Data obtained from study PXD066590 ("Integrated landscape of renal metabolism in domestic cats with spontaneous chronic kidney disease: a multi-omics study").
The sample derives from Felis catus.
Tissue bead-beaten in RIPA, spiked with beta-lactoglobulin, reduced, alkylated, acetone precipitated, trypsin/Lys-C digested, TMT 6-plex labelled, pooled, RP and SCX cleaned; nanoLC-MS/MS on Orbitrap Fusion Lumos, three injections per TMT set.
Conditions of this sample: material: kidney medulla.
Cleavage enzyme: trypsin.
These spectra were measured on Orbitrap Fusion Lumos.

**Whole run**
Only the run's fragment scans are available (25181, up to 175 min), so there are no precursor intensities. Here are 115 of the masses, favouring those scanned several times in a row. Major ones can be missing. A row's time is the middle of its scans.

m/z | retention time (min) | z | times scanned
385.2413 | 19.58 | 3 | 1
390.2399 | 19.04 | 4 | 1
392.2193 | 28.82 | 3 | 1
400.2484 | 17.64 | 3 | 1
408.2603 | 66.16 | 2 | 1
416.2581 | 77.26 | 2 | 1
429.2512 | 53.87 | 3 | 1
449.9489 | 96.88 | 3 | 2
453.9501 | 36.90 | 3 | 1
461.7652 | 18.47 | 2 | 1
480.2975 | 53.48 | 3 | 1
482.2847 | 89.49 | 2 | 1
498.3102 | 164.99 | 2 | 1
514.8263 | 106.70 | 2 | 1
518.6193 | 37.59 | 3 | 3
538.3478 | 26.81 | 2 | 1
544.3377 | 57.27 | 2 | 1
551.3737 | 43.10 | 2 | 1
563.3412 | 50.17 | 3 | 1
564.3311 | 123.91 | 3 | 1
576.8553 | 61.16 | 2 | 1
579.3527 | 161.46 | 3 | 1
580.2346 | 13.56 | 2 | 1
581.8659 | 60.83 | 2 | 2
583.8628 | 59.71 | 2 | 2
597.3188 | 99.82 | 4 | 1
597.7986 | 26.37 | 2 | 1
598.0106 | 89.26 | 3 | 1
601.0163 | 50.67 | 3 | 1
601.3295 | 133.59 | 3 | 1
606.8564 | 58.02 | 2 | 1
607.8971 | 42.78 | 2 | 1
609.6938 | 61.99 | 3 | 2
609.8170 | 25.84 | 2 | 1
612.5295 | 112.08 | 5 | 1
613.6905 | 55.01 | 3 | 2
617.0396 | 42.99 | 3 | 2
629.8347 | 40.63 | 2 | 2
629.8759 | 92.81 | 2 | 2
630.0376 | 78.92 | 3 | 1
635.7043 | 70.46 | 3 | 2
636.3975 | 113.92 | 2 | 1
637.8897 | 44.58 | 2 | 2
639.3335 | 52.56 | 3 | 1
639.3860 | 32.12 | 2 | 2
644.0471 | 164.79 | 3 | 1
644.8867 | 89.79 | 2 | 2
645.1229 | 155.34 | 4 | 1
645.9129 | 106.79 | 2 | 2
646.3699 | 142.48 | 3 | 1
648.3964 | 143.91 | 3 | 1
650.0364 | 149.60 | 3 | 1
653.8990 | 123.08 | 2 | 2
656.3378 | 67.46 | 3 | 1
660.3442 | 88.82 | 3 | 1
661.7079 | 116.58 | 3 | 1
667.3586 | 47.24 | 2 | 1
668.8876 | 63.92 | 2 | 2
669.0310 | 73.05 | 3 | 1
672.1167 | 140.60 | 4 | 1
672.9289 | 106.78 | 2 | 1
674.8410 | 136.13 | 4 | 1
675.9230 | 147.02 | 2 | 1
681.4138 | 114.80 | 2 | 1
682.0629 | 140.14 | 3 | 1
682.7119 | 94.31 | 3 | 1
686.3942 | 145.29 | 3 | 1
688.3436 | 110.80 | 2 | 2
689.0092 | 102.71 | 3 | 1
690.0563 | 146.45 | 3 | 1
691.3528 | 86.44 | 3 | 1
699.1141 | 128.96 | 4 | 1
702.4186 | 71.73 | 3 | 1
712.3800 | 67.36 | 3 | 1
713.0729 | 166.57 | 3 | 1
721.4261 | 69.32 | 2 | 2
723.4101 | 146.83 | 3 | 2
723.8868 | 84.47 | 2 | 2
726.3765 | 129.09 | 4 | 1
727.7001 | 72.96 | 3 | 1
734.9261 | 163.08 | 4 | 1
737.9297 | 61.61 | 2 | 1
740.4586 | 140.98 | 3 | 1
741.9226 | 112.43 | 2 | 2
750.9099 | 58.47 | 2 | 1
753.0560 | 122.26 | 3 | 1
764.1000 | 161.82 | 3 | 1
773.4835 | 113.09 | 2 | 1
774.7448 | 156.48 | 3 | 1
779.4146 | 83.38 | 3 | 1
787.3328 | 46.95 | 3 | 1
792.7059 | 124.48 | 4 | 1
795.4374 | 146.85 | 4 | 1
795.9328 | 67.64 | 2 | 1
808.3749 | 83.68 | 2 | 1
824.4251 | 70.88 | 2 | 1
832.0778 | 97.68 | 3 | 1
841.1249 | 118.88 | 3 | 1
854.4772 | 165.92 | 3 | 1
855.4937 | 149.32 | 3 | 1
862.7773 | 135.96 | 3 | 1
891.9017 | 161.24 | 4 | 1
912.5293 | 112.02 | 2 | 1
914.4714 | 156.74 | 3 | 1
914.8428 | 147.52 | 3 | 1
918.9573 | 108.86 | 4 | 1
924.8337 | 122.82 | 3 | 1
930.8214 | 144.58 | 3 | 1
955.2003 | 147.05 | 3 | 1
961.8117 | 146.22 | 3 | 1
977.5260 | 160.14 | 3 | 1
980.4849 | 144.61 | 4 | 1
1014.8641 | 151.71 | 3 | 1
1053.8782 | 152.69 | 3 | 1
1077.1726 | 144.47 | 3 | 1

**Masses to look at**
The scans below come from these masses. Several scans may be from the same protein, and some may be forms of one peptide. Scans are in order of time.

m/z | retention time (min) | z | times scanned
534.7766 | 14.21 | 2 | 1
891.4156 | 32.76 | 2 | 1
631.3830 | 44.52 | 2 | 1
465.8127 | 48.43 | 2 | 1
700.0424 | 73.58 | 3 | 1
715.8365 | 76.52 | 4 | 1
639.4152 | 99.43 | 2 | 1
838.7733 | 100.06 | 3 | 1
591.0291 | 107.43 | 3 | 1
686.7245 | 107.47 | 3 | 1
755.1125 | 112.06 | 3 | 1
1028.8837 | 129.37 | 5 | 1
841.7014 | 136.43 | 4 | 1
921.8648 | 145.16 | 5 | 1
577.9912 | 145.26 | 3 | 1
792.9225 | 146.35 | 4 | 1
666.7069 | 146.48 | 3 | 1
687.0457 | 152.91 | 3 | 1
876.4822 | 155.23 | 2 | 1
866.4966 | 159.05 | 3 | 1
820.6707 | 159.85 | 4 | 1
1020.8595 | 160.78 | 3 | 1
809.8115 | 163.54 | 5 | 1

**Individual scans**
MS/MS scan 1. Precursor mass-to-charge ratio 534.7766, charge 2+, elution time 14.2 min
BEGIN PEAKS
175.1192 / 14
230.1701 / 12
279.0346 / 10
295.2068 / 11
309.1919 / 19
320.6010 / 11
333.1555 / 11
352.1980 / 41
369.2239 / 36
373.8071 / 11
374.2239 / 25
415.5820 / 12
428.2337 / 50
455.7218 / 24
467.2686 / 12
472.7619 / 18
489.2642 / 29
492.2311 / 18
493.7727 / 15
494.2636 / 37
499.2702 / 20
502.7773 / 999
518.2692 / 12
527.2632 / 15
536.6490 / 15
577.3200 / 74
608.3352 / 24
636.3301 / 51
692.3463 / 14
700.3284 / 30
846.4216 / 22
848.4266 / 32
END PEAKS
Proposed peptides:
1. [TMT6plex]-M[Oxidation]DAHPPR, 0.90
Source protein: Gelsolin (GSN, A0ABI7X5E1)
Fragment matches: 175.1192 [y1] | 230.1701 [intact tag] | 352.1980 [y3-NH3] | 369.2239 [y3] | 428.2337 [b2-CH4SO] | 492.2311 [b2] | 499.2702 [b3-CH4SO] | 502.7773 [prec-CH4SO(2+)] | 577.3200 [y5] | 636.3301 [b4-CH4SO] | 692.3463 [y6] | 700.3284 [b4]

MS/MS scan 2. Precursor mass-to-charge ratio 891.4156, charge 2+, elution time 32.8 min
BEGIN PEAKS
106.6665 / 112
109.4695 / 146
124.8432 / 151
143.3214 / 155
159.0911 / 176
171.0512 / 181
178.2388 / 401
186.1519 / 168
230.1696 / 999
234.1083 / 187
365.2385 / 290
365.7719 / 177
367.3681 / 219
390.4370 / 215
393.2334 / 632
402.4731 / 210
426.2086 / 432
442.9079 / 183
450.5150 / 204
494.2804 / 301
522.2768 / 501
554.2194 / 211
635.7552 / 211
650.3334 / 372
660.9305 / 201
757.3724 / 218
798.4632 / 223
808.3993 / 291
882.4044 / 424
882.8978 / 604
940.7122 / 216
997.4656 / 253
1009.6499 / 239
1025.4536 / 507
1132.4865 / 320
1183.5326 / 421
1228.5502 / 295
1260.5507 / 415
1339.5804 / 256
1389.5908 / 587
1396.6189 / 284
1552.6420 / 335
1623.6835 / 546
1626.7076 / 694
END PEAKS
Proposed peptides:
1. [TMT6plex]-YEQGTGC[Carbamidomethyl]WQGPNR, 0.99
Source protein: Glucosidase 2 subunit beta (PRKCSH, A0ABI7ZR54)
Fragment matches: 159.0911 [imm(W)] | 230.1696 [intact tag] | 365.2385 [a1] | 393.2334 [b1] | 426.2086 [y4-NH3] | 494.2804 [a2] | 522.2768 [b2] | 650.3334 [b3] | 757.3724 [y6] | 808.3993 [b5] | 882.4044 [prec-H2O(2+)] | 882.8978 [prec-NH3(2+)] | 997.4656 [a7] | 1025.4536 [b7] | 1132.4865 [y10] | 1260.5507 [y11] | 1339.5804 [b9] | 1389.5908 [y12] | 1396.6189 [b10]

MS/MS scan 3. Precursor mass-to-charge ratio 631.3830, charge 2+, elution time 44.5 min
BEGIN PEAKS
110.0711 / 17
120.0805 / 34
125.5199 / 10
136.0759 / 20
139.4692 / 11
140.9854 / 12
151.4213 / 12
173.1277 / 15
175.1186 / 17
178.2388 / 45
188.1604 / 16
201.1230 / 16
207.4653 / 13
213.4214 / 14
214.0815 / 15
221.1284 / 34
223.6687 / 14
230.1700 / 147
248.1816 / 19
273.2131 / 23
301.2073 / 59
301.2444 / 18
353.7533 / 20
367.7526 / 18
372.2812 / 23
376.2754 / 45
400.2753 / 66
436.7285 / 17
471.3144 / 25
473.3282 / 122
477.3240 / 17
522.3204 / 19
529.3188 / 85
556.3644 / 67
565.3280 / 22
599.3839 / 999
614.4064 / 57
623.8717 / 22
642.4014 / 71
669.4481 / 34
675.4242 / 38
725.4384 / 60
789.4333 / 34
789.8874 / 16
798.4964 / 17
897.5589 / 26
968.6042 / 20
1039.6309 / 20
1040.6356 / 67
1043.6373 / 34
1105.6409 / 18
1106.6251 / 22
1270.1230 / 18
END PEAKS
Proposed peptides:
1. [TMT6plex]-AVEIM[Oxidation]PK[TMT6plex], 0.99
Source protein: Gelsolin (GSN, A0ABI7X5E1)
Fragment matches: 230.1700 [intact tag] | 273.2131 [a1] | 301.2073 [b1] | 372.2812 [a2] | 376.2754 [y1] | 400.2753 [b2] | 473.3282 [y2] | 529.3188 [b3] | 556.3644 [y3-CH4SO] | 599.3839 [prec-CH4SO(2+)] | 614.4064 [a4] | 642.4014 [b4] | 669.4481 [y4-CH4SO] | 725.4384 [b5-CH4SO] | 789.4333 [b5] | 798.4964 [y5-CH4SO] | 897.5589 [y6-CH4SO]

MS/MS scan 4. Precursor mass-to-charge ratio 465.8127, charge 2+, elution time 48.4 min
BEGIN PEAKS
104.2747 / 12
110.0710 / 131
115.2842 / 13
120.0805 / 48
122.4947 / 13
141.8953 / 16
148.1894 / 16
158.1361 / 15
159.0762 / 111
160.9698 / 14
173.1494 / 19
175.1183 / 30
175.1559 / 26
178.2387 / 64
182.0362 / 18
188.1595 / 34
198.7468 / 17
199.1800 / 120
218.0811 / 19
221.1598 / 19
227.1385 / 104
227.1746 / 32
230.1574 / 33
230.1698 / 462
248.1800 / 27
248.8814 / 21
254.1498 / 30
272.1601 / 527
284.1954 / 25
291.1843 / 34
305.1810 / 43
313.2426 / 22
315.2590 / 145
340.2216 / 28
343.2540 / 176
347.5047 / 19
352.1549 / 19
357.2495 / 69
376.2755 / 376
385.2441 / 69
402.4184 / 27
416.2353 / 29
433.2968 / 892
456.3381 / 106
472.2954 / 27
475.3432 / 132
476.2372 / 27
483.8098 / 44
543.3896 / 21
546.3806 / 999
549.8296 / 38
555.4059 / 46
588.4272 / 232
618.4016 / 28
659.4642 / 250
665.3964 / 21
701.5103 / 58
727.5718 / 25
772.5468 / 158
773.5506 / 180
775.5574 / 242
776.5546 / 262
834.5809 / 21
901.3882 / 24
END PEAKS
Proposed peptides:
1. TGLIIGK[TMT6plex], 0.95
Source protein: K Homology domain-containing protein (FUBP1, A0ABI7XGU4)
Fragment matches: 159.0762 [b2] | 199.1800 [int. LI-CO] | 227.1746 [int. LI] | 230.1698 [intact tag] | 254.1498 [b3-H2O] | 272.1601 [b3] | 284.1954 [int. GLI] | 357.2495 [a4] | 376.2755 [y1] | 385.2441 [b4] | 433.2968 [y2] | 546.3806 [y3] | 659.4642 [y4] | 772.5468 [y5]

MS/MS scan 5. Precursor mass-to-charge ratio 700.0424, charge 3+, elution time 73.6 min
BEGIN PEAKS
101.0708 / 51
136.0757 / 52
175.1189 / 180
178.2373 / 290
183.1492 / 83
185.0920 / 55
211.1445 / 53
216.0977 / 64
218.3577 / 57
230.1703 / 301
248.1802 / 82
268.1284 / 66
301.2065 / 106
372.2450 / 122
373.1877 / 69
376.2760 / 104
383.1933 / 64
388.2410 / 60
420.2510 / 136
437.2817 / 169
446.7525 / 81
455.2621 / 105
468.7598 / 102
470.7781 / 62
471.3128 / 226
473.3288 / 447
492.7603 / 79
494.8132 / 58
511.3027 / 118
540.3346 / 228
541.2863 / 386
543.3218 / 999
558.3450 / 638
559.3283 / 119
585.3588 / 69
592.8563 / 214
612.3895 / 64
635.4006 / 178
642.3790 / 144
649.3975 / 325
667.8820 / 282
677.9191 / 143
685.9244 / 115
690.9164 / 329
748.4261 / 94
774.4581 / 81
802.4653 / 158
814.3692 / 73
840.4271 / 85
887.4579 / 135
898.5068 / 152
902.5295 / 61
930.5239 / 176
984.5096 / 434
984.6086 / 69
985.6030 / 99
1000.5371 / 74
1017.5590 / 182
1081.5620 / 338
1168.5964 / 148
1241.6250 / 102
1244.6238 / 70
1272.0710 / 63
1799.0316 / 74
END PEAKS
Proposed peptides:
1. [TMT6plex]-AAVSPFQSPPSTPSSPGVR, 0.99
Source protein: RCSD domain containing 1 (RCSD1, A0ABI7WGC5)
Fragment matches: 101.0708 [imm(Q)] | 175.1189 [y1] | 230.1703 [intact tag] | 301.2065 [b1] | 372.2450 [b2] | 373.1877 [int. PFQ] | 383.1933 [int. PPST] | 471.3128 [b3] | 492.7603 [y10(2+)] | 540.3346 [b4-H2O] | 541.2863 [y11(2+)] | 558.3450 [b4] | 802.4653 [b6] | 887.4579 [y9] | 902.5295 [a7] | 930.5239 [b7] | 984.5096 [y10] | 1000.5371 [b8-NH3] | 1017.5590 [b8] | 1081.5620 [y11] | 1168.5964 [y12]

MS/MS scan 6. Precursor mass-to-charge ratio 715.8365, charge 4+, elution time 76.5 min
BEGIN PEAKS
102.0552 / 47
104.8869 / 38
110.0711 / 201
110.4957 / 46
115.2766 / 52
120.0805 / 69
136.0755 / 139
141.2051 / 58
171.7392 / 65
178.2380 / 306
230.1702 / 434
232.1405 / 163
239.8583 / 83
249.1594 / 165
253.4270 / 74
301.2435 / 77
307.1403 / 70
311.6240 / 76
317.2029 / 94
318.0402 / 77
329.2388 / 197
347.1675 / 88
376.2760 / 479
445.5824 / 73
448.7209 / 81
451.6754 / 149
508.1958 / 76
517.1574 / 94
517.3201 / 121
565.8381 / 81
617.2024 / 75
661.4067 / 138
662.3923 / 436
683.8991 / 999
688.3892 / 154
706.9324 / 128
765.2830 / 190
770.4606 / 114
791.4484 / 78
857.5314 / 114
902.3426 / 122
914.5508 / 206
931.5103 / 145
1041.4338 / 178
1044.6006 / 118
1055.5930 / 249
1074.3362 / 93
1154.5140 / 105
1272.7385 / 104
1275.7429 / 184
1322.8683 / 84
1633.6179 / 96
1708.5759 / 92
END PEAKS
Proposed peptides:
1. [TMT6plex]-VPFDAATLHTSTAM[Oxidation]AAQHGMDDDGR, 0.90
Source protein: Gelsolin (GSN, A0ABI7X5E1)
Fragment matches: 110.0711 [imm(H)] | 120.0805 [imm(F)] | 230.1702 [intact tag] | 232.1405 [y2] | 301.2435 [a1] | 329.2388 [b1] | 347.1675 [y3] | 451.6754 [y8(2+)] | 688.3892 [b4] | 765.2830 [y7] | 902.3426 [y8] | 931.5103 [b7] | 1044.6006 [b8]

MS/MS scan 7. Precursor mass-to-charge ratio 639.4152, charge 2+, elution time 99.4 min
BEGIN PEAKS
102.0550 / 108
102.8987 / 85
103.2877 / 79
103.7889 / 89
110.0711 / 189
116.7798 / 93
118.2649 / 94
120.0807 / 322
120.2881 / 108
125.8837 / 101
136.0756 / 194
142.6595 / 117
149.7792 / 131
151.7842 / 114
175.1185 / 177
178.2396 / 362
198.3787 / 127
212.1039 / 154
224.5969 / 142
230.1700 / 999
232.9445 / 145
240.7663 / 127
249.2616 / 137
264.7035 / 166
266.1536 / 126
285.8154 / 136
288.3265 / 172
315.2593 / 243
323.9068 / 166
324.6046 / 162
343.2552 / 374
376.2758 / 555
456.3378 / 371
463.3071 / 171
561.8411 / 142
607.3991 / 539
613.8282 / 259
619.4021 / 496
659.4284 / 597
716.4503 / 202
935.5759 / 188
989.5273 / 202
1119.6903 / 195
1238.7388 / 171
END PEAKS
Proposed peptides:
1. [TMT6plex]-LLYPVSK[TMT6plex], 0.99
Source protein: Phosphatidylinositol 3-kinase regulatory subunit alpha (PIK3R1, A0ABI8A8S9)
Fragment matches: 136.0756 [imm(Y)] | 230.1700 [intact tag] | 315.2593 [a1] | 343.2552 [b1] | 376.2758 [y1] | 456.3378 [b2] | 463.3071 [y2] | 619.4021 [b3] | 659.4284 [y4] | 716.4503 [b4] | 935.5759 [y6]

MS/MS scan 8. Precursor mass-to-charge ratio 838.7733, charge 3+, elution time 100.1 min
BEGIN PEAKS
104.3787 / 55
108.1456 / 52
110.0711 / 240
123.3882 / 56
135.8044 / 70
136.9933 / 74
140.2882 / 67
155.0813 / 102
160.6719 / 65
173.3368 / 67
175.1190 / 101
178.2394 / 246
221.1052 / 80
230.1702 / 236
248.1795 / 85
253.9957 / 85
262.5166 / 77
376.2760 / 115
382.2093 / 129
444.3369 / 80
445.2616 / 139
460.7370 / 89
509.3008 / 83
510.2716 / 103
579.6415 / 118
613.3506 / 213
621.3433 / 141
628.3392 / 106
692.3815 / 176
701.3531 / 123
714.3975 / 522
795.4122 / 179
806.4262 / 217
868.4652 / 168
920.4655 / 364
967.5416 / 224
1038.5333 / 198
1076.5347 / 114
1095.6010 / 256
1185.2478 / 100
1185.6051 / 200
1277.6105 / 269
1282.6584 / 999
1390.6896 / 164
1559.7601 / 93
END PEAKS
Proposed peptides:
1. [TMT6plex]-SQPATPGVQHPFGSVPFGYGVR, 0.99
Source protein: Cytochrome P450 family 27 subfamily A member 1 (CYP27A1, A0ABI7YWZ8)
Fragment matches: 110.0711 [imm(H)] | 155.0813 [int. PG] | 175.1190 [y1] | 230.1702 [intact tag] | 382.2093 [int. PGVQ] | 445.2616 [b2] | 613.3506 [b4] | 701.3531 [y13-H2O(2+)] | 714.3975 [b5] | 795.4122 [y7] | 868.4652 [b7] | 967.5416 [b8] | 1038.5333 [y10] | 1095.6010 [b9] | 1185.6051 [y11] | 1282.6584 [y12]

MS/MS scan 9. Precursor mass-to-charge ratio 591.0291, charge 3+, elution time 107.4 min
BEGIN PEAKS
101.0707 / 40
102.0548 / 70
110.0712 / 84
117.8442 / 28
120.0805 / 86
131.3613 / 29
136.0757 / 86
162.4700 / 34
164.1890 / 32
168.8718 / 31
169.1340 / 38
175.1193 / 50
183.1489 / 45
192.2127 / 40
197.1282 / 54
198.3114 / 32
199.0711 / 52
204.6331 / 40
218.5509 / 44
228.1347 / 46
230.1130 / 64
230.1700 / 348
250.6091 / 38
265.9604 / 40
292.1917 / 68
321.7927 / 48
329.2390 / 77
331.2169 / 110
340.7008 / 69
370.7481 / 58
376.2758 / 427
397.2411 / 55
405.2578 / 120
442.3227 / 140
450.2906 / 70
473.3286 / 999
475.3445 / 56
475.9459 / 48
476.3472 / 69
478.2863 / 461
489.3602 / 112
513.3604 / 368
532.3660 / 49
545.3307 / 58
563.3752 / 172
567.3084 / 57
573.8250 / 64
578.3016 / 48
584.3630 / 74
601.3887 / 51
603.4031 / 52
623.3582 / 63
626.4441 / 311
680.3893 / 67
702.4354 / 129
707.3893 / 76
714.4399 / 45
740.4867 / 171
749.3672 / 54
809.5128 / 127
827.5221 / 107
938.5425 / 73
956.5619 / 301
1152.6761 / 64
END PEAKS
Proposed peptides:
1. [TMT6plex]-VIAINSELTQPK[TMT6plex], 0.99
Source protein: Fatty acyl-CoA reductase (FAR1, A0ABI7Y241)
Fragment matches: 101.0707 [imm(Q)] | 102.0548 [imm(E)] | 228.1347 [int. IN] | 230.1130 [int. TQ] | 230.1700 [intact tag] | 329.2390 [b1] | 376.2758 [y1] | 442.3227 [b2] | 473.3286 [y2] | 513.3604 [b3] | 584.3630 [y3-NH3] | 601.3887 [y3] | 626.4441 [b4] | 702.4354 [y4] | 740.4867 [b5] | 809.5128 [b6-H2O] | 827.5221 [b6] | 938.5425 [b7-H2O] | 956.5619 [b7] | 1152.6761 [b9-H2O]

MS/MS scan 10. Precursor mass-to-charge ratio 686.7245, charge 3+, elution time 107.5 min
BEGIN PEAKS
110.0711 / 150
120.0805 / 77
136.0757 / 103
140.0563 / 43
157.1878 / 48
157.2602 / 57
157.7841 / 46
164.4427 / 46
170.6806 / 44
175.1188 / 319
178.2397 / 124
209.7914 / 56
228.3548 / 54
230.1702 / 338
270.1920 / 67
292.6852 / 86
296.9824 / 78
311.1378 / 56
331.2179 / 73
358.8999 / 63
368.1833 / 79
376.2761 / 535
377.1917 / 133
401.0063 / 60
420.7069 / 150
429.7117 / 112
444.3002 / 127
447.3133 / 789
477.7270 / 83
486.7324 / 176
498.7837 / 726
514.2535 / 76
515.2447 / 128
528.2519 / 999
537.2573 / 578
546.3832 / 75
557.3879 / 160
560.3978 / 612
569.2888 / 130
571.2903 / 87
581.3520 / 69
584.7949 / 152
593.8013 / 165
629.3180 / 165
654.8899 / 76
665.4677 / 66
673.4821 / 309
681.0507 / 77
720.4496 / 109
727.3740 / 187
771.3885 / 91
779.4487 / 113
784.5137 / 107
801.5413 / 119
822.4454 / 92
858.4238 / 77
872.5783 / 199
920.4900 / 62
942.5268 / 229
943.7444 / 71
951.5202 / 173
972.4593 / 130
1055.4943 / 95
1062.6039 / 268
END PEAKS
Proposed peptides:
1. [TMT6plex]-SHDTTSNTLAQLLAK[TMT6plex], 0.99
Source protein: Caveolae associated protein 3 (CAVIN3, A0ABI7YX38)
Fragment matches: 110.0711 [imm(H)] | 230.1702 [intact tag] | 376.2761 [y1] | 377.1917 [b5-H2O(2+)] | 420.7069 [b6-H2O(2+)] | 429.7117 [b6(2+)] | 447.3133 [y2] | 477.7270 [b7-H2O(2+)] | 486.7324 [b7(2+)] | 528.2519 [b8-H2O(2+)] | 537.2573 [b8(2+)] | 560.3978 [y3] | 569.2888 [b3] | 584.7949 [b9-H2O(2+)] | 593.8013 [b9(2+)] | 629.3180 [b10(2+)] | 673.4821 [y4] | 681.0507 [prec-NH3(3+)] | 771.3885 [b5] | 784.5137 [y5-NH3] | 801.5413 [y5] | 858.4238 [b6] | 872.5783 [y6] | 972.4593 [b7] | 1055.4943 [b8-H2O]

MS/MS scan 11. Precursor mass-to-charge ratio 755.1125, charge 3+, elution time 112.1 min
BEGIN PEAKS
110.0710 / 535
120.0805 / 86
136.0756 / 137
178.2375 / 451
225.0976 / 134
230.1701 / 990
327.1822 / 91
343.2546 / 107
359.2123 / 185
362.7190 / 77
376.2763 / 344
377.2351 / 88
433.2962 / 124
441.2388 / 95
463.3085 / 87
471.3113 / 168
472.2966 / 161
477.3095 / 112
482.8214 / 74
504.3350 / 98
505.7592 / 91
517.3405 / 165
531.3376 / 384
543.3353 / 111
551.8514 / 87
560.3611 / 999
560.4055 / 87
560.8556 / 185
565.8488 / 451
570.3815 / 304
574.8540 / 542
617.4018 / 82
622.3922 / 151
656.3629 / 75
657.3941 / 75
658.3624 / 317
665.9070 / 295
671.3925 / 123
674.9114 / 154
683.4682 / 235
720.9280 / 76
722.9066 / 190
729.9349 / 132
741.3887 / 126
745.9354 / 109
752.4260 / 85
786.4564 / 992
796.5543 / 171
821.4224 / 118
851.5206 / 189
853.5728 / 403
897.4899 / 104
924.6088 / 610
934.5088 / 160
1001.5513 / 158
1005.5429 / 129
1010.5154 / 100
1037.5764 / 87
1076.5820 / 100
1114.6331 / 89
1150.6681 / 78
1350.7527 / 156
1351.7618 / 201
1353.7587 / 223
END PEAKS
Proposed peptides:
1. [TMT6plex]-LQVLLGAHSLSQPEPSK[TMT6plex] picked at isotope +1, 0.99
Source protein: Complement factor D (MPP2, A0ABI8A748)
Fragment matches: 110.0710 [imm(H)] | 225.0976 [int. HS] | 230.1701 [intact tag] | 343.2546 [b1] | 376.2763 [y1] | 463.3085 [y2] | 471.3113 [b2] | 531.3376 [b8(2+)] | 543.3353 [y3-NH3] | 560.3611 [y3] | 565.8488 [b9-H2O(2+)] | 570.3815 [b3] | 574.8540 [b9(2+)] | 622.3922 [b10-H2O(2+)] | 665.9070 [b11-H2O(2+)] | 671.3925 [y4-H2O] | 674.9114 [b11(2+)] | 683.4682 [b4] | 729.9349 [b12-H2O(2+)] | 786.4564 [y5] | 796.5543 [b5] | 853.5728 [b6] | 897.4899 [y6-NH3] | 924.6088 [b7] | 1001.5513 [y7] | 1114.6331 [y8]

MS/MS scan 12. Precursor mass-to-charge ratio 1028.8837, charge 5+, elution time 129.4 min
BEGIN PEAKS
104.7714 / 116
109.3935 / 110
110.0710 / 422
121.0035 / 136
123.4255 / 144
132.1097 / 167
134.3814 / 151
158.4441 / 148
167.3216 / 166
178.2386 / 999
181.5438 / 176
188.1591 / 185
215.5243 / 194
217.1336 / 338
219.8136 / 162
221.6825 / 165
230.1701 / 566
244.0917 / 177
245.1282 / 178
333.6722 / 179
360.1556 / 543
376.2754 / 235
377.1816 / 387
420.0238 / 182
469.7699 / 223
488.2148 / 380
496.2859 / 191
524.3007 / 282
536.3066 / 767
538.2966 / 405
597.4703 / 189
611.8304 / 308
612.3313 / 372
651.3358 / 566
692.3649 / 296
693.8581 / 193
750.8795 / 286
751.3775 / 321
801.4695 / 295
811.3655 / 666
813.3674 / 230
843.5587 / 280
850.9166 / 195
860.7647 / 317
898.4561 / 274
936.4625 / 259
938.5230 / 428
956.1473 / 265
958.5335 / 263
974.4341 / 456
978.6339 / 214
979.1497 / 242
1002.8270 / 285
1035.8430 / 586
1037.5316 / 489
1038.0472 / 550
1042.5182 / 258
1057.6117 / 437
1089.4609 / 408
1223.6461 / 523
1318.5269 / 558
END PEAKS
Proposed peptides:
1. [TMT6plex]-GVSLTNHHFYDESK[TMT6plex]PFTC[Carbamidomethyl]LDGSATIPFDQVNDDYC[Carbamidomethyl]DC[Carbamidomethyl]K[TMT6plex], 0.90
Source protein: Glucosidase 2 subunit beta (PRKCSH, A0ABI7ZR54)
Fragment matches: 110.0710 [imm(H)] | 230.1701 [intact tag] | 360.1556 [int. PFD] | 376.2754 [y1] | 469.7699 [b7(2+)] | 488.2148 [int. PFDQ] | 536.3066 [y2] | 538.2966 [b8(2+)] | 611.8304 [b9(2+)] | 612.3313 [b9(2+) iso1] | 651.3358 [y3] | 750.8795 [b11(2+)] | 751.3775 [b11(2+) iso1] | 801.4695 [b6] | 811.3655 [y4] | 936.4625 [b20(3+)] | 938.5230 [b7] | 974.4341 [y5] | 1037.5316 [b14(2+)] | 1089.4609 [y6] | 1318.5269 [y8]

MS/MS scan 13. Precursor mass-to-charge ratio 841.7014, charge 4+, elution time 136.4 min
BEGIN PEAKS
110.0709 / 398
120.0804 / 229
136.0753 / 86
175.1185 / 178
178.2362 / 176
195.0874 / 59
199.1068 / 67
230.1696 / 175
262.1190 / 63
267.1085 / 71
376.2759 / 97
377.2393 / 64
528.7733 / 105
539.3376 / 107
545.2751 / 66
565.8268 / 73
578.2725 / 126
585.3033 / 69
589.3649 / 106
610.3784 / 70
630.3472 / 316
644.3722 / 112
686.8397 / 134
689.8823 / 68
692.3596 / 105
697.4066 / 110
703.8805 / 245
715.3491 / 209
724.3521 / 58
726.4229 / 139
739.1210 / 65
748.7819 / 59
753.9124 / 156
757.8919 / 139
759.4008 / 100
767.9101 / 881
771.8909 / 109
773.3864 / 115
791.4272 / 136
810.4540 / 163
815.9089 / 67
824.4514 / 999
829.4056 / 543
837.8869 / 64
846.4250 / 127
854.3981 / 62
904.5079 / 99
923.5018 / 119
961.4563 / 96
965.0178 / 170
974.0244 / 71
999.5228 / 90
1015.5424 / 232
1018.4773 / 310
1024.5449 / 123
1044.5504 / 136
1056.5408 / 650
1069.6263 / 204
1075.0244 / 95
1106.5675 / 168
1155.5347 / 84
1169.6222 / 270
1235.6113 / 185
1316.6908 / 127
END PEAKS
Proposed peptides:
1. [TMT6plex]-EADLDK[TMT6plex]EFQLPTTTFIGGSEHTLSLR, 0.99
Source protein: oxoglutarate dehydrogenase (succinyl-transferring) (OGDHL, A0ABI7WQU9)
Fragment matches: 110.0709 [imm(H)] | 120.0804 [imm(F)] | 175.1185 [y1] | 199.1068 [int. PT] | 230.1696 [intact tag] | 267.1085 [int. EH] | 528.7733 [y10(2+)] | 545.2751 [b3] | 565.8268 [b6(2+)] | 589.3649 [y5] | 630.3472 [b7(2+)] | 703.8805 [b8(2+)] | 726.4229 [y6] | 759.4008 [b9-NH3(2+)] | 767.9101 [b9(2+)] | 773.3864 [b5] | 824.4514 [b10(2+)] | 923.5018 [b12(2+)] | 965.0178 [b13-H2O(2+)] | 974.0244 [b13(2+)] | 999.5228 [y9] | 1015.5424 [b14-H2O(2+)] | 1024.5449 [b14(2+)] | 1056.5408 [y10] | 1169.6222 [y11] | 1316.6908 [y12]

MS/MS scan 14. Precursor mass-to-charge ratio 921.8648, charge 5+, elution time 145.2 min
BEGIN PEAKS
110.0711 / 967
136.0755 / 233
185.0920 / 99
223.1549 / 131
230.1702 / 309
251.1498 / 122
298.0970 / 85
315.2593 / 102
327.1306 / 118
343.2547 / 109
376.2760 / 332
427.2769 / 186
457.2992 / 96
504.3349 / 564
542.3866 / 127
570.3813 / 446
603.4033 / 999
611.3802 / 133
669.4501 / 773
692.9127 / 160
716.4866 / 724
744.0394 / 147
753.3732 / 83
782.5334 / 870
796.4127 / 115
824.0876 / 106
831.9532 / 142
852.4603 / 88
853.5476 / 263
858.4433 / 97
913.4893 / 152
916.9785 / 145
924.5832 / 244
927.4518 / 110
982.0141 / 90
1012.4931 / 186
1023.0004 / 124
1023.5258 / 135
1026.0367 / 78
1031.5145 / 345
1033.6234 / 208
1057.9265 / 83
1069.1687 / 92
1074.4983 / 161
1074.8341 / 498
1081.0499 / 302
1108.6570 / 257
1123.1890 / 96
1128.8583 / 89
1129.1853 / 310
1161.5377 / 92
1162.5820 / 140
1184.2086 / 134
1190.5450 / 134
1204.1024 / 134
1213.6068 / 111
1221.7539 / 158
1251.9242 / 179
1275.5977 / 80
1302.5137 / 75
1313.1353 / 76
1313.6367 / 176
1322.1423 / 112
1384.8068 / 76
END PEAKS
Proposed peptides:
1. [TMT6plex]-LGGIVLPNDGQC[Carbamidomethyl]HLENDVYTMSHYYDYPSIAHLVQK[TMT6plex], 0.99
Source protein: Integrin beta-1 (ITGB1, P53713)
Fragment matches: 110.0711 [imm(H)] | 136.0755 [imm(Y)] | 185.0920 [int. PS] | 223.1549 [int. HL-CO] | 230.1702 [intact tag] | 251.1498 [int. HL] | 298.0970 [int. C[Carbamidomethyl]H] | 315.2593 [a1] | 327.1306 [int. PND] | 343.2547 [b1] | 376.2760 [y1] | 427.2769 [y5(2+)] | 457.2992 [b3] | 504.3349 [y2] | 542.3866 [a4] | 570.3813 [b4] | 603.4033 [y3] | 611.3802 [y9(2+)] | 669.4501 [b5] | 692.9127 [y10(2+)] | 716.4866 [y4] | 782.5334 [b6] | 831.9532 [y12(2+)] | 852.4603 [b14(2+)] | 853.5476 [y5] | 913.4893 [y13(2+)] | 916.9785 [b15(2+)] | 924.5832 [y6] | 927.4518 [b23(3+)] | 982.0141 [y14(2+)] | 1023.0004 [b17-NH3(2+)] | 1031.5145 [b17(2+)] | 1074.4983 [b26(3+)] | 1074.8341 [b26(3+) iso1] | 1081.0499 [b18(2+)] | 1108.6570 [b9] | 1128.8583 [b27(3+)] | 1129.1853 [b27(3+) iso1] | 1162.5820 [b19(2+)] | 1204.1024 [b20-H2O(2+)] | 1221.7539 [y9] | 1313.1353 [b22-H2O(2+)] | 1313.6367 [b22-NH3(2+)] | 1322.1423 [b22(2+)] | 1384.8068 [y10]

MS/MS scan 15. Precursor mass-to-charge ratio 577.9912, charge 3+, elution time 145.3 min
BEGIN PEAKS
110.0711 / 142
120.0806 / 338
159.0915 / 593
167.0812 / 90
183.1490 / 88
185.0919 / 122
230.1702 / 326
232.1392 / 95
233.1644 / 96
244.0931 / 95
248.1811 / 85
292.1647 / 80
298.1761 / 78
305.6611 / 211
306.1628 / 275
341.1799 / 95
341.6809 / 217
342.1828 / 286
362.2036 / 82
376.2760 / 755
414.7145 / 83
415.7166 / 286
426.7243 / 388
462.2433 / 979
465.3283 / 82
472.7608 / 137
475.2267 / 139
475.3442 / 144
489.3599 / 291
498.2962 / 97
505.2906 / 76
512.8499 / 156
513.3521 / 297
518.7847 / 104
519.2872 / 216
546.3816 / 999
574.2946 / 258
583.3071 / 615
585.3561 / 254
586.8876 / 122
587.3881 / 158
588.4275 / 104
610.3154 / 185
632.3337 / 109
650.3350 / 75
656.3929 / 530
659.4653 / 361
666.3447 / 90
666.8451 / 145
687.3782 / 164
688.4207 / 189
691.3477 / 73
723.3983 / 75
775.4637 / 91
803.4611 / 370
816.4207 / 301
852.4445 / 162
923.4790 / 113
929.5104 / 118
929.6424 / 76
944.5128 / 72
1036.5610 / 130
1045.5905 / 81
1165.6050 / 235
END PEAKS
Proposed peptides:
1. [TMT6plex]-NAGLAFIELVNEGR, 0.99
Source protein: LPS responsive beige-like anchor protein (LRBA, A0ABI7YHW0)
Fragment matches: 120.0806 [imm(F)] | 230.1702 [intact tag] | 232.1392 [y2] | 475.2267 [y4] | 574.2946 [y5] | 585.3561 [b4] | 656.3929 [b5] | 687.3782 [y6] | 775.4637 [a6] | 803.4611 [b6] | 816.4207 [y7] | 929.5104 [y8] | 1045.5905 [b8]

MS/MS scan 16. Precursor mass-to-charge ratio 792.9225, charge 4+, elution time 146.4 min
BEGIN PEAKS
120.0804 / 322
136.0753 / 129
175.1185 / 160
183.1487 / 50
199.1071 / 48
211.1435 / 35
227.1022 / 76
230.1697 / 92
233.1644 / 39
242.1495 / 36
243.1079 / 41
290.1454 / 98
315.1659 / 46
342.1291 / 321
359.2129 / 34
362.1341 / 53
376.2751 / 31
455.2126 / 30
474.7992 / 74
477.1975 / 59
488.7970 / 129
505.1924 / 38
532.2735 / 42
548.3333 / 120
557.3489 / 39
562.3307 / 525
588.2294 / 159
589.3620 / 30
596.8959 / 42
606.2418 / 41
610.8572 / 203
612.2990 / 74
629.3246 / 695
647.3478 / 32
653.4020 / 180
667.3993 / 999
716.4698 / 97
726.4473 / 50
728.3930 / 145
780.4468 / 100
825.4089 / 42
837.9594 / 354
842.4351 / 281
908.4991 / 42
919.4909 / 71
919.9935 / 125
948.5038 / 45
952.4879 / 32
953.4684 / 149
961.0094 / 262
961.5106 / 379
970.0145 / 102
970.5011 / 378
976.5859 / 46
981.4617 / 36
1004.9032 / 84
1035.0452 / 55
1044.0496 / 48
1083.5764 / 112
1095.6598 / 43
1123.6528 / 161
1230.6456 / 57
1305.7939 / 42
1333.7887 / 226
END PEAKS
Proposed peptides:
1. [TMT6plex]-EK[TMT6plex]PYFPIPEDYTFIQNVPLEDR, 0.99
Source protein: Uncharacterized protein (HNRNPU, A0ABI7WM29)
Fragment matches: 120.0804 [imm(F)] | 136.0753 [imm(Y)] | 175.1185 [y1] | 183.1487 [int. PI-CO] | 199.1071 [int. PE-CO] | 211.1435 [int. PI] | 227.1022 [int. PE] | 230.1697 [intact tag] | 242.1495 [int. IQ] | 243.1079 [int. QN] | 290.1454 [y2] | 315.1659 [y5(2+)] | 342.1291 [int. PED] | 359.2129 [b1] | 455.2126 [int. IPED] | 488.7970 [b4(2+)] | 505.1924 [int. PEDY] | 532.2735 [y4] | 562.3307 [b5(2+)] | 606.2418 [int. PEDYT] | 610.8572 [b6(2+)] | 612.2990 [y5-NH3] | 629.3246 [y5] | 667.3993 [b7(2+)] | 716.4698 [b2] | 728.3930 [y6] | 780.4468 [b9(2+)] | 825.4089 [y7-NH3] | 837.9594 [b10(2+)] | 842.4351 [y7] | 919.4909 [b11(2+)] | 919.9935 [b11(2+) iso1] | 952.4879 [y8-H2O] | 953.4684 [y8-NH3] | 961.0094 [b12-H2O(2+)] | 961.5106 [b12-NH3(2+)] | 970.0145 [b12(2+)] | 970.5011 [y8] | 976.5859 [b4] | 1035.0452 [b13-NH3(2+)] | 1083.5764 [y9] | 1095.6598 [a5] | 1123.6528 [b5] | 1230.6456 [y10] | 1305.7939 [a7] | 1333.7887 [b7]

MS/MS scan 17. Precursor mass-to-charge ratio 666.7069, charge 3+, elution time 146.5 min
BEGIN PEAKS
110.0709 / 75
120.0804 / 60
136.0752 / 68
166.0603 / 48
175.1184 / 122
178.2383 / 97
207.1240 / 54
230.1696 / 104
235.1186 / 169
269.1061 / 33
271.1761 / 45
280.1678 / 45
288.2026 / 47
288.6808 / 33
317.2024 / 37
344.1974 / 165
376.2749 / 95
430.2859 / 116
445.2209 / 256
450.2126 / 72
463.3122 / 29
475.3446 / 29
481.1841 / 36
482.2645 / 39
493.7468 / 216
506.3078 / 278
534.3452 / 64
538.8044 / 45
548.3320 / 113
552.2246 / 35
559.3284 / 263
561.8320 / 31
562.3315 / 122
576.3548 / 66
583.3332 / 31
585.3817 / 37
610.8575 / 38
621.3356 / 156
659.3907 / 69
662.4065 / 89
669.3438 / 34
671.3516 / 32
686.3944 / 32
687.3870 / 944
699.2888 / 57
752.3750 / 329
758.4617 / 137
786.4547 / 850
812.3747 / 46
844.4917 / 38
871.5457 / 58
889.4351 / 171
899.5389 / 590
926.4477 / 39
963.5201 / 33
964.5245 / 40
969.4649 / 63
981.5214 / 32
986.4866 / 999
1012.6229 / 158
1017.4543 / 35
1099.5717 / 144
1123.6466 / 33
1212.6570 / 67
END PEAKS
Proposed peptides:
1. [TMT6plex]-SLEQVLLPHMDAFLR, 0.99
Source protein: Multimerin 2 (MMRN2, A0ABI7WMI4)
Fragment matches: 110.0709 [imm(H)] | 120.0804 [imm(F)] | 175.1184 [y1] | 207.1240 [int. PH-CO] | 230.1696 [intact tag] | 235.1186 [int. PH] | 269.1061 [int. HM] | 271.1761 [y2-NH3] | 288.2026 [y2] | 317.2024 [b1] | 430.2859 [b2] | 445.2209 [y7(2+)] | 481.1841 [int. PHMD] | 493.7468 [y8(2+)] | 506.3078 [y4] | 552.2246 [int. PHMDA] | 559.3284 [b3] | 621.3356 [y5] | 659.3907 [a4] | 687.3870 [b4] | 699.2888 [int. PHMDAF] | 752.3750 [y6] | 758.4617 [a5] | 786.4547 [b5] | 871.5457 [a6] | 889.4351 [y7] | 899.5389 [b6] | 969.4649 [y8-NH3] | 986.4866 [y8] | 1012.6229 [b7] | 1099.5717 [y9] | 1212.6570 [y10]

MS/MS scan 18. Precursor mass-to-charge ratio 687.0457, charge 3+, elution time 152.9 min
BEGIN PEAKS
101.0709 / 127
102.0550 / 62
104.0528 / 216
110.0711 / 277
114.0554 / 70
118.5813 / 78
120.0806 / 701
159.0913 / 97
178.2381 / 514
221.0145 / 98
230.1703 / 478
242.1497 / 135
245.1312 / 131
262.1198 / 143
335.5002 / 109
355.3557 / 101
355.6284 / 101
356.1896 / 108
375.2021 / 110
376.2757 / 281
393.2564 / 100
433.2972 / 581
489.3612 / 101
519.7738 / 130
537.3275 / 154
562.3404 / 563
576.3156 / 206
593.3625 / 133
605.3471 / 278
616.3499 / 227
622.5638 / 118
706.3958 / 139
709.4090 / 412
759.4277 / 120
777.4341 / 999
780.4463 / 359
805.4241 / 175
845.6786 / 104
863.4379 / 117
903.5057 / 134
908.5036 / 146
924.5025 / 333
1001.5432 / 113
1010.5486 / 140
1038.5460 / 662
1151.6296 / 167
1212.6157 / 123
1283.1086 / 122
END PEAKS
Proposed peptides:
1. [TMT6plex]-FLDTAFNLQAFEGK[TMT6plex], 0.99
Source protein: oxoglutarate dehydrogenase (succinyl-transferring) (OGDHL, A0ABI7WQU9)
Fragment matches: 101.0709 [imm(Q)] | 102.0550 [imm(E)] | 120.0806 [imm(F)] | 230.1703 [intact tag] | 242.1497 [int. LQ] | 262.1198 [int. FN] | 375.2021 [int. FNL] | 376.2757 [y1] | 433.2972 [y2] | 562.3404 [y3] | 605.3471 [b3] | 706.3958 [b4] | 709.4090 [y4] | 759.4277 [b5-H2O] | 777.4341 [b5] | 780.4463 [y5] | 908.5036 [y6] | 924.5025 [b6] | 1010.5486 [a7] | 1038.5460 [b7] | 1151.6296 [b8]

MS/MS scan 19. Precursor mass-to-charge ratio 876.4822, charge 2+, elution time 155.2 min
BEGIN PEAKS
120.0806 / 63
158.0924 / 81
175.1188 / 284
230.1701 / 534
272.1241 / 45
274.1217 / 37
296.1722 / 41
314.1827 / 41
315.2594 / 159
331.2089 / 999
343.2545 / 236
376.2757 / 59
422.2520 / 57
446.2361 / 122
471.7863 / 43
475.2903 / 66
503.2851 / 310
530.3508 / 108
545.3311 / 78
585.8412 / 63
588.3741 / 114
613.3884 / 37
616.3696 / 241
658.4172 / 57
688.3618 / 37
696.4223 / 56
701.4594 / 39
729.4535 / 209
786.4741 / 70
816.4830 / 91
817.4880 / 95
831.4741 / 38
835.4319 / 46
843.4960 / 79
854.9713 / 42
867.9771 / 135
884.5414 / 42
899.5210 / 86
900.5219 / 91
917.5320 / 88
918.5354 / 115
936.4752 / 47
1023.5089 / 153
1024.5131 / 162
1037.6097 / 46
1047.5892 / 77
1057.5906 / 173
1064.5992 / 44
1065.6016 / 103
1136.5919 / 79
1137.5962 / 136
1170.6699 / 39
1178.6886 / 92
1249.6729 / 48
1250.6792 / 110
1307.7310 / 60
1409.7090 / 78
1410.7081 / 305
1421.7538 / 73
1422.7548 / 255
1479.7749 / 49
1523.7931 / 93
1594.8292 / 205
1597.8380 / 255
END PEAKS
Proposed peptides:
1. [TMT6plex]-LC[Carbamidomethyl]LISTFLEDGVR, 0.99
Source protein: Surfeit locus protein 4 (SURF4, A0ABI7VTF3)
Fragment matches: 120.0806 [imm(F)] | 158.0924 [y1-NH3] | 175.1188 [y1] | 230.1701 [intact tag] | 272.1241 [int. DGV] | 274.1217 [int. C[Carbamidomethyl]L] | 314.1827 [y3-NH3] | 315.2594 [a1] | 331.2089 [y3] | 343.2545 [b1] | 446.2361 [y4] | 475.2903 [a2] | 503.2851 [b2] | 588.3741 [a3] | 616.3696 [b3] | 688.3618 [y6] | 701.4594 [a4] | 729.4535 [b4] | 816.4830 [b5] | 817.4880 [b5 iso1] | 835.4319 [y7] | 899.5210 [b6-H2O] | 900.5219 [b6-H2O iso1] | 917.5320 [b6] | 936.4752 [y8] | 1023.5089 [y9] | 1024.5131 [y9 iso1] | 1064.5992 [b7] | 1136.5919 [y10] | 1249.6729 [y11] | 1409.7090 [y12] | 1421.7538 [b10]

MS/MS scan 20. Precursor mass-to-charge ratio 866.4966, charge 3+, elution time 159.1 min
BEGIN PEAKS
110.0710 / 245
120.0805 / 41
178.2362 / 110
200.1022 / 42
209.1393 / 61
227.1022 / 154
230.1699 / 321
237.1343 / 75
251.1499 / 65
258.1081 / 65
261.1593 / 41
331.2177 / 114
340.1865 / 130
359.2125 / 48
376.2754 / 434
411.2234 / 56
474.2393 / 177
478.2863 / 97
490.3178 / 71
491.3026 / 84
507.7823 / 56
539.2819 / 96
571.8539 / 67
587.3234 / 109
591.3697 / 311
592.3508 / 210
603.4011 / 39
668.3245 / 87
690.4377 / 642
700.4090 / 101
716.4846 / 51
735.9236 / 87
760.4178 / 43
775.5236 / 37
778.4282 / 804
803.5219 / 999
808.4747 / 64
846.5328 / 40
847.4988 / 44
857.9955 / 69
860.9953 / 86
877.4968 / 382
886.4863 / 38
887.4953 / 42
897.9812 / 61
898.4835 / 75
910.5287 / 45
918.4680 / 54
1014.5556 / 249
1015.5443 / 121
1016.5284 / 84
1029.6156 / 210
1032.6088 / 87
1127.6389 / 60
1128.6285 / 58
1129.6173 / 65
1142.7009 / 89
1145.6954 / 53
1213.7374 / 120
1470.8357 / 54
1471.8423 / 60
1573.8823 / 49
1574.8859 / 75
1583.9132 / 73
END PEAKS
Proposed peptides:
1. [TMT6plex]-TFLVIPELAQELHVWTDK[TMT6plex], 0.99
Source protein: Cytosolic purine 5'-nucleotidase (NT5C2, A0ABI7W0A3)
Fragment matches: 110.0710 [imm(H)] | 120.0805 [imm(F)] | 200.1022 [int. AQ] | 209.1393 [int. HV-CO] | 227.1022 [int. PE] | 230.1699 [intact tag] | 237.1343 [int. HV] | 251.1499 [int. LH] | 258.1081 [int. QE] | 261.1593 [int. FL] | 331.2177 [b1] | 340.1865 [int. IPE] | 376.2754 [y1] | 411.2234 [int. PELA] | 478.2863 [b2] | 491.3026 [y2] | 507.7823 [y6(2+)] | 539.2819 [int. PELAQ] | 591.3697 [b3] | 592.3508 [y3] | 668.3245 [int. PELAQE] | 690.4377 [b4] | 760.4178 [y4-H2O] | 775.5236 [a5] | 778.4282 [y4] | 803.5219 [b5] | 860.9953 [b13(2+)] | 877.4968 [y5] | 897.9812 [y13(2+)] | 898.4835 [y13(2+) iso1] | 910.5287 [b14(2+)] | 1014.5556 [y6] | 1029.6156 [b7] | 1127.6389 [y7] | 1142.7009 [b8] | 1213.7374 [b9] | 1470.8357 [b11] | 1471.8423 [b11 iso1] | 1583.9132 [b12]

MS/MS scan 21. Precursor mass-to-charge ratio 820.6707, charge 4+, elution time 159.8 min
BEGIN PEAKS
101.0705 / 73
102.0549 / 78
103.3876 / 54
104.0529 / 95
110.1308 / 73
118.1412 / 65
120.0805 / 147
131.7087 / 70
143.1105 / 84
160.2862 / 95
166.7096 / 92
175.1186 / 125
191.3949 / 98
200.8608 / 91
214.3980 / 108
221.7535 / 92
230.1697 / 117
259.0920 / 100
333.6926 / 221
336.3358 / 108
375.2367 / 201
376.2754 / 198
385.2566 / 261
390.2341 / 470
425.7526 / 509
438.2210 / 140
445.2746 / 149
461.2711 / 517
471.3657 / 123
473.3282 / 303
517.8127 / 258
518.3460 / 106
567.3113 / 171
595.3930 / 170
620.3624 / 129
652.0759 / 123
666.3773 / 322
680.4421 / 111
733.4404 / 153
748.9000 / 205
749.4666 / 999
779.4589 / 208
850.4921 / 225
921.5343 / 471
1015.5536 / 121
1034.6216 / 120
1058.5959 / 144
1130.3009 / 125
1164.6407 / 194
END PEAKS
Proposed peptides:
1. [TMT6plex]-HEAVLAALFGEEVMEEMSEQAPGPLPLR, 0.90
Source protein: Multimerin 2 (MMRN2, A0ABI7WMI4)
Fragment matches: 101.0705 [imm(Q)] | 102.0549 [imm(E)] | 104.0529 [imm(M)] | 120.0805 [imm(F)] | 175.1186 [y1] | 230.1697 [intact tag] | 259.0920 [int. EE] | 333.6926 [b4(2+)] | 375.2367 [y7(2+)] | 385.2566 [y3] | 390.2341 [b5(2+)] | 425.7526 [b6(2+)] | 461.2711 [b7(2+)] | 517.8127 [b8(2+)] | 567.3113 [b3] | 595.3930 [y5] | 666.3773 [b4] | 748.9000 [b12(2+)] | 749.4666 [y7] | 779.4589 [b5] | 850.4921 [b6] | 921.5343 [b7] | 1034.6216 [b8] | 1164.6407 [y11]

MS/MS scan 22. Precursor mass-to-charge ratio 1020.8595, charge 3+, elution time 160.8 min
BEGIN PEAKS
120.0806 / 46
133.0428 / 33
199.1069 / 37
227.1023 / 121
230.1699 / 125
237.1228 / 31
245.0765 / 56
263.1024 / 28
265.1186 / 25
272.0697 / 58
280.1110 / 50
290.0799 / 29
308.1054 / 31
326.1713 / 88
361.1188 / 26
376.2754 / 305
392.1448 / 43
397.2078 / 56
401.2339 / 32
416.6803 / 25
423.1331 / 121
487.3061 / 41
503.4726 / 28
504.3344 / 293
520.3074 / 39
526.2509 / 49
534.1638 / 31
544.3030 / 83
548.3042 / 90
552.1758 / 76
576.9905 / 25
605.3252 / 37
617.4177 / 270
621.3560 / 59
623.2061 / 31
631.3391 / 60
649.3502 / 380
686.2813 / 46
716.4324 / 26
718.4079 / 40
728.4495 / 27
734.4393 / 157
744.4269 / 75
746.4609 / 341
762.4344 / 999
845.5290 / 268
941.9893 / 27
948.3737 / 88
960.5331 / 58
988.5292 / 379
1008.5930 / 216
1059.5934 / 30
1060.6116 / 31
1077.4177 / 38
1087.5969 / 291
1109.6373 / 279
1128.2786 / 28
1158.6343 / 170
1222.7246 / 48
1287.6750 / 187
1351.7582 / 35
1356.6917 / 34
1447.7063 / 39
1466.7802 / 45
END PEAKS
Proposed peptides:
1. [TMT6plex]-GNFTLPEVAEC[Carbamidomethyl]FDEITYVELQK[TMT6plex], 0.99
Source protein: Uncharacterized protein (HNRNPU, A0ABI7WM29)
Fragment matches: 120.0806 [imm(F)] | 133.0428 [imm(C(cam))] | 199.1069 [int. PE-CO] | 227.1023 [int. PE] | 230.1699 [intact tag] | 237.1228 [int. TY-CO] | 245.0765 [int. DE] | 263.1024 [int. FD] | 265.1186 [int. TY] | 272.0697 [int. EC[Carbamidomethyl]-H2O] | 280.1110 [int. C[Carbamidomethyl]F-CO] | 290.0799 [int. EC[Carbamidomethyl]] | 308.1054 [int. C[Carbamidomethyl]F] | 326.1713 [int. PEV] | 361.1188 [int. AEC[Carbamidomethyl]] | 376.2754 [y1] | 392.1448 [int. FDE] | 397.2078 [int. PEVA] | 401.2339 [b2] | 423.1331 [int. C[Carbamidomethyl]FD] | 487.3061 [y2-NH3] | 504.3344 [y2] | 520.3074 [a3] | 526.2509 [int. PEVAE] | 548.3042 [b3] | 552.1758 [int. EC[Carbamidomethyl]FD] | 617.4177 [y3] | 621.3560 [a4] | 631.3391 [b4-H2O] | 649.3502 [b4] | 686.2813 [int. PEVAEC[Carbamidomethyl]] | 728.4495 [y4-H2O] | 734.4393 [a5] | 744.4269 [b5-H2O] | 746.4609 [y4] | 762.4344 [b5] | 845.5290 [y5] | 960.5331 [a7] | 988.5292 [b7] | 1008.5930 [y6] | 1087.5969 [b8] | 1109.6373 [y7] | 1158.6343 [b9] | 1222.7246 [y8] | 1287.6750 [b10] | 1351.7582 [y9] | 1447.7063 [b11] | 1466.7802 [y10]

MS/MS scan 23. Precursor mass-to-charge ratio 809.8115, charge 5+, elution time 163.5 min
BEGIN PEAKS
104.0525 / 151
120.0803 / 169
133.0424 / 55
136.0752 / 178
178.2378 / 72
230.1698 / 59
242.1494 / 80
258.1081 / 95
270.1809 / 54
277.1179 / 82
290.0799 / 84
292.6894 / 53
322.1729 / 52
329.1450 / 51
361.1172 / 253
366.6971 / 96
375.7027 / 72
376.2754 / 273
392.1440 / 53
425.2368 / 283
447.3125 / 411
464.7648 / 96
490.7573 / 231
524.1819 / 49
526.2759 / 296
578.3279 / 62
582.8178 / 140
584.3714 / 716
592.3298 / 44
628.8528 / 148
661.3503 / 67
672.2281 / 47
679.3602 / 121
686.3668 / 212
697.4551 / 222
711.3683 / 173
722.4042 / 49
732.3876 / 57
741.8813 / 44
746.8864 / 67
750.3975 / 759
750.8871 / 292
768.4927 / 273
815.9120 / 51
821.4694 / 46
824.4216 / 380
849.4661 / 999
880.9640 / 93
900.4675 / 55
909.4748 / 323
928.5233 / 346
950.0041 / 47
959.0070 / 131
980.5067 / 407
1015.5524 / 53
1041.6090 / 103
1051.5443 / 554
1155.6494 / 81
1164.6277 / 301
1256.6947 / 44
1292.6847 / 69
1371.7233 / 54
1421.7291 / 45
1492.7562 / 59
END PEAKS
Proposed peptides:
1. [TMT6plex]-FQSSAVMALQEAC[Carbamidomethyl]EAYLVGLFEDTNLC[Carbamidomethyl]AIHAK[TMT6plex], 0.99
Source protein: Core Histone H2A/H2B/H3 domain-containing protein (A0ABI7YTW4)
Fragment matches: 104.0525 [imm(M)] | 120.0803 [imm(F)] | 133.0424 [imm(C(cam))] | 136.0752 [imm(Y)] | 230.1698 [intact tag] | 242.1494 [int. LQ] | 258.1081 [int. QE] | 270.1809 [int. LVG] | 277.1179 [int. FE] | 290.0799 [int. C[Carbamidomethyl]E] | 292.6894 [y3(2+)] | 329.1450 [int. QEA] | 361.1172 [int. EAC[Carbamidomethyl]] | 376.2754 [y1] | 392.1440 [int. FED] | 447.3125 [y2] | 464.7648 [y6(2+)] | 524.1819 [int. C[Carbamidomethyl]EAY] | 578.3279 [y8(2+)] | 584.3714 [y3] | 592.3298 [b3] | 628.8528 [y9(2+)] | 661.3503 [b4-H2O] | 679.3602 [b4] | 686.3668 [y10(2+)] | 697.4551 [y4] | 722.4042 [a5] | 732.3876 [b5-H2O] | 741.8813 [y11-H2O(2+)] | 750.3975 [b5] | 750.8871 [y11(2+)] | 768.4927 [y5] | 815.9120 [y12-NH3(2+)] | 821.4694 [a6] | 824.4216 [y12(2+)] | 849.4661 [b6] | 880.9640 [y13(2+)] | 900.4675 [y14-H2O(2+)] | 909.4748 [y14(2+)] | 928.5233 [y6] | 950.0041 [y15-H2O(2+)] | 959.0070 [y15(2+)] | 980.5067 [b7] | 1015.5524 [y16(2+)] | 1041.6090 [y7] | 1051.5443 [b8] | 1155.6494 [y8] | 1164.6277 [b9] | 1256.6947 [y9] | 1292.6847 [b10] | 1371.7233 [y10] | 1421.7291 [b11] | 1492.7562 [b12]

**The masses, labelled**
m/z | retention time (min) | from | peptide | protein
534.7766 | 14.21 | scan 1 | [TMT6plex]-M[Oxidation]DAHPPR | GSN
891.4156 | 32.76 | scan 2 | [TMT6plex]-YEQGTGC[Carbamidomethyl]WQGPNR | PRKCSH
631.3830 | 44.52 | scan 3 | [TMT6plex]-AVEIM[Oxidation]PK[TMT6plex] | GSN
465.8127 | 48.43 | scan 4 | TGLIIGK[TMT6plex] | FUBP1
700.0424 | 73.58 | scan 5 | [TMT6plex]-AAVSPFQSPPSTPSSPGVR | RCSD1
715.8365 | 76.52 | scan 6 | [TMT6plex]-VPFDAATLHTSTAM[Oxidation]AAQHGMDDDGR | GSN
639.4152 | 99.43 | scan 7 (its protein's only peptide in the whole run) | [TMT6plex]-LLYPVSK[TMT6plex] | PIK3R1 (rests on one peptide)
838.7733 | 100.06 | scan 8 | [TMT6plex]-SQPATPGVQHPFGSVPFGYGVR | CYP27A1
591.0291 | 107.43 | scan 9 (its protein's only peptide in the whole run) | [TMT6plex]-VIAINSELTQPK[TMT6plex] | FAR1 (rests on one peptide)
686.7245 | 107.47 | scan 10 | [TMT6plex]-SHDTTSNTLAQLLAK[TMT6plex] | CAVIN3
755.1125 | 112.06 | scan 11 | [TMT6plex]-LQVLLGAHSLSQPEPSK[TMT6plex] picked at isotope +1 | MPP2
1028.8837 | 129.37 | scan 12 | [TMT6plex]-GVSLTNHHFYDESK[TMT6plex]PFTC[Carbamidomethyl]LDGSATIPFDQVNDDYC[Carbamidomethyl]DC[Carbamidomethyl]K[TMT6plex] | PRKCSH
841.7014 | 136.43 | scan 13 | [TMT6plex]-EADLDK[TMT6plex]EFQLPTTTFIGGSEHTLSLR | OGDHL
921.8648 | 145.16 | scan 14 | [TMT6plex]-LGGIVLPNDGQC[Carbamidomethyl]HLENDVYTMSHYYDYPSIAHLVQK[TMT6plex] | ITGB1
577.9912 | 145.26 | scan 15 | [TMT6plex]-NAGLAFIELVNEGR | LRBA
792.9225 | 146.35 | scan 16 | [TMT6plex]-EK[TMT6plex]PYFPIPEDYTFIQNVPLEDR | HNRNPU
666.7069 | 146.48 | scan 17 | [TMT6plex]-SLEQVLLPHMDAFLR | MMRN2
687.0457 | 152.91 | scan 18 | [TMT6plex]-FLDTAFNLQAFEGK[TMT6plex] | OGDHL
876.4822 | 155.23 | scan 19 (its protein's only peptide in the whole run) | [TMT6plex]-LC[Carbamidomethyl]LISTFLEDGVR | SURF4 (rests on one peptide)
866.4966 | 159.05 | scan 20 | [TMT6plex]-TFLVIPELAQELHVWTDK[TMT6plex] | NT5C2
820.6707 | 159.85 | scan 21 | [TMT6plex]-HEAVLAALFGEEVMEEMSEQAPGPLPLR | MMRN2
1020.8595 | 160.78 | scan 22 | [TMT6plex]-GNFTLPEVAEC[Carbamidomethyl]FDEITYVELQK[TMT6plex] | HNRNPU
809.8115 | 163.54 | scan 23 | [TMT6plex]-FQSSAVMALQEAC[Carbamidomethyl]EAYLVGLFEDTNLC[Carbamidomethyl]AIHAK[TMT6plex] | Core Histone H2A/H2B/H3 domain-containing protein (A0ABI7YTW4)

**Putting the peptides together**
- Scans 1, 3 and 6: 3 peptides of Gelsolin (GSN, A0ABI7X5E1). These scans cover residues 380-404, 538-544 and 622-628 of its 742 residues.
- Scans 2 and 12: 2 peptides of Glucosidase 2 subunit beta (PRKCSH, A0ABI7ZR54). These scans cover residues 21-58 and 499-511 of its 562 residues.
- Scans 13 and 18: 2 peptides of oxoglutarate dehydrogenase (succinyl-transferring) (OGDHL, A0ABI7WQU9). These scans cover residues 162-187 and 991-1004 of its 1006 residues.
- Scans 16 and 22: 2 peptides of Uncharacterized protein (HNRNPU, A0ABI7WM29). These scans cover residues 463-484 and 638-659 of its 825 residues.
- Scans 17 and 21: 2 peptides of Multimerin 2 (MMRN2, A0ABI7WMI4). These scans cover residues 217-231 and 591-618 of its 921 residues.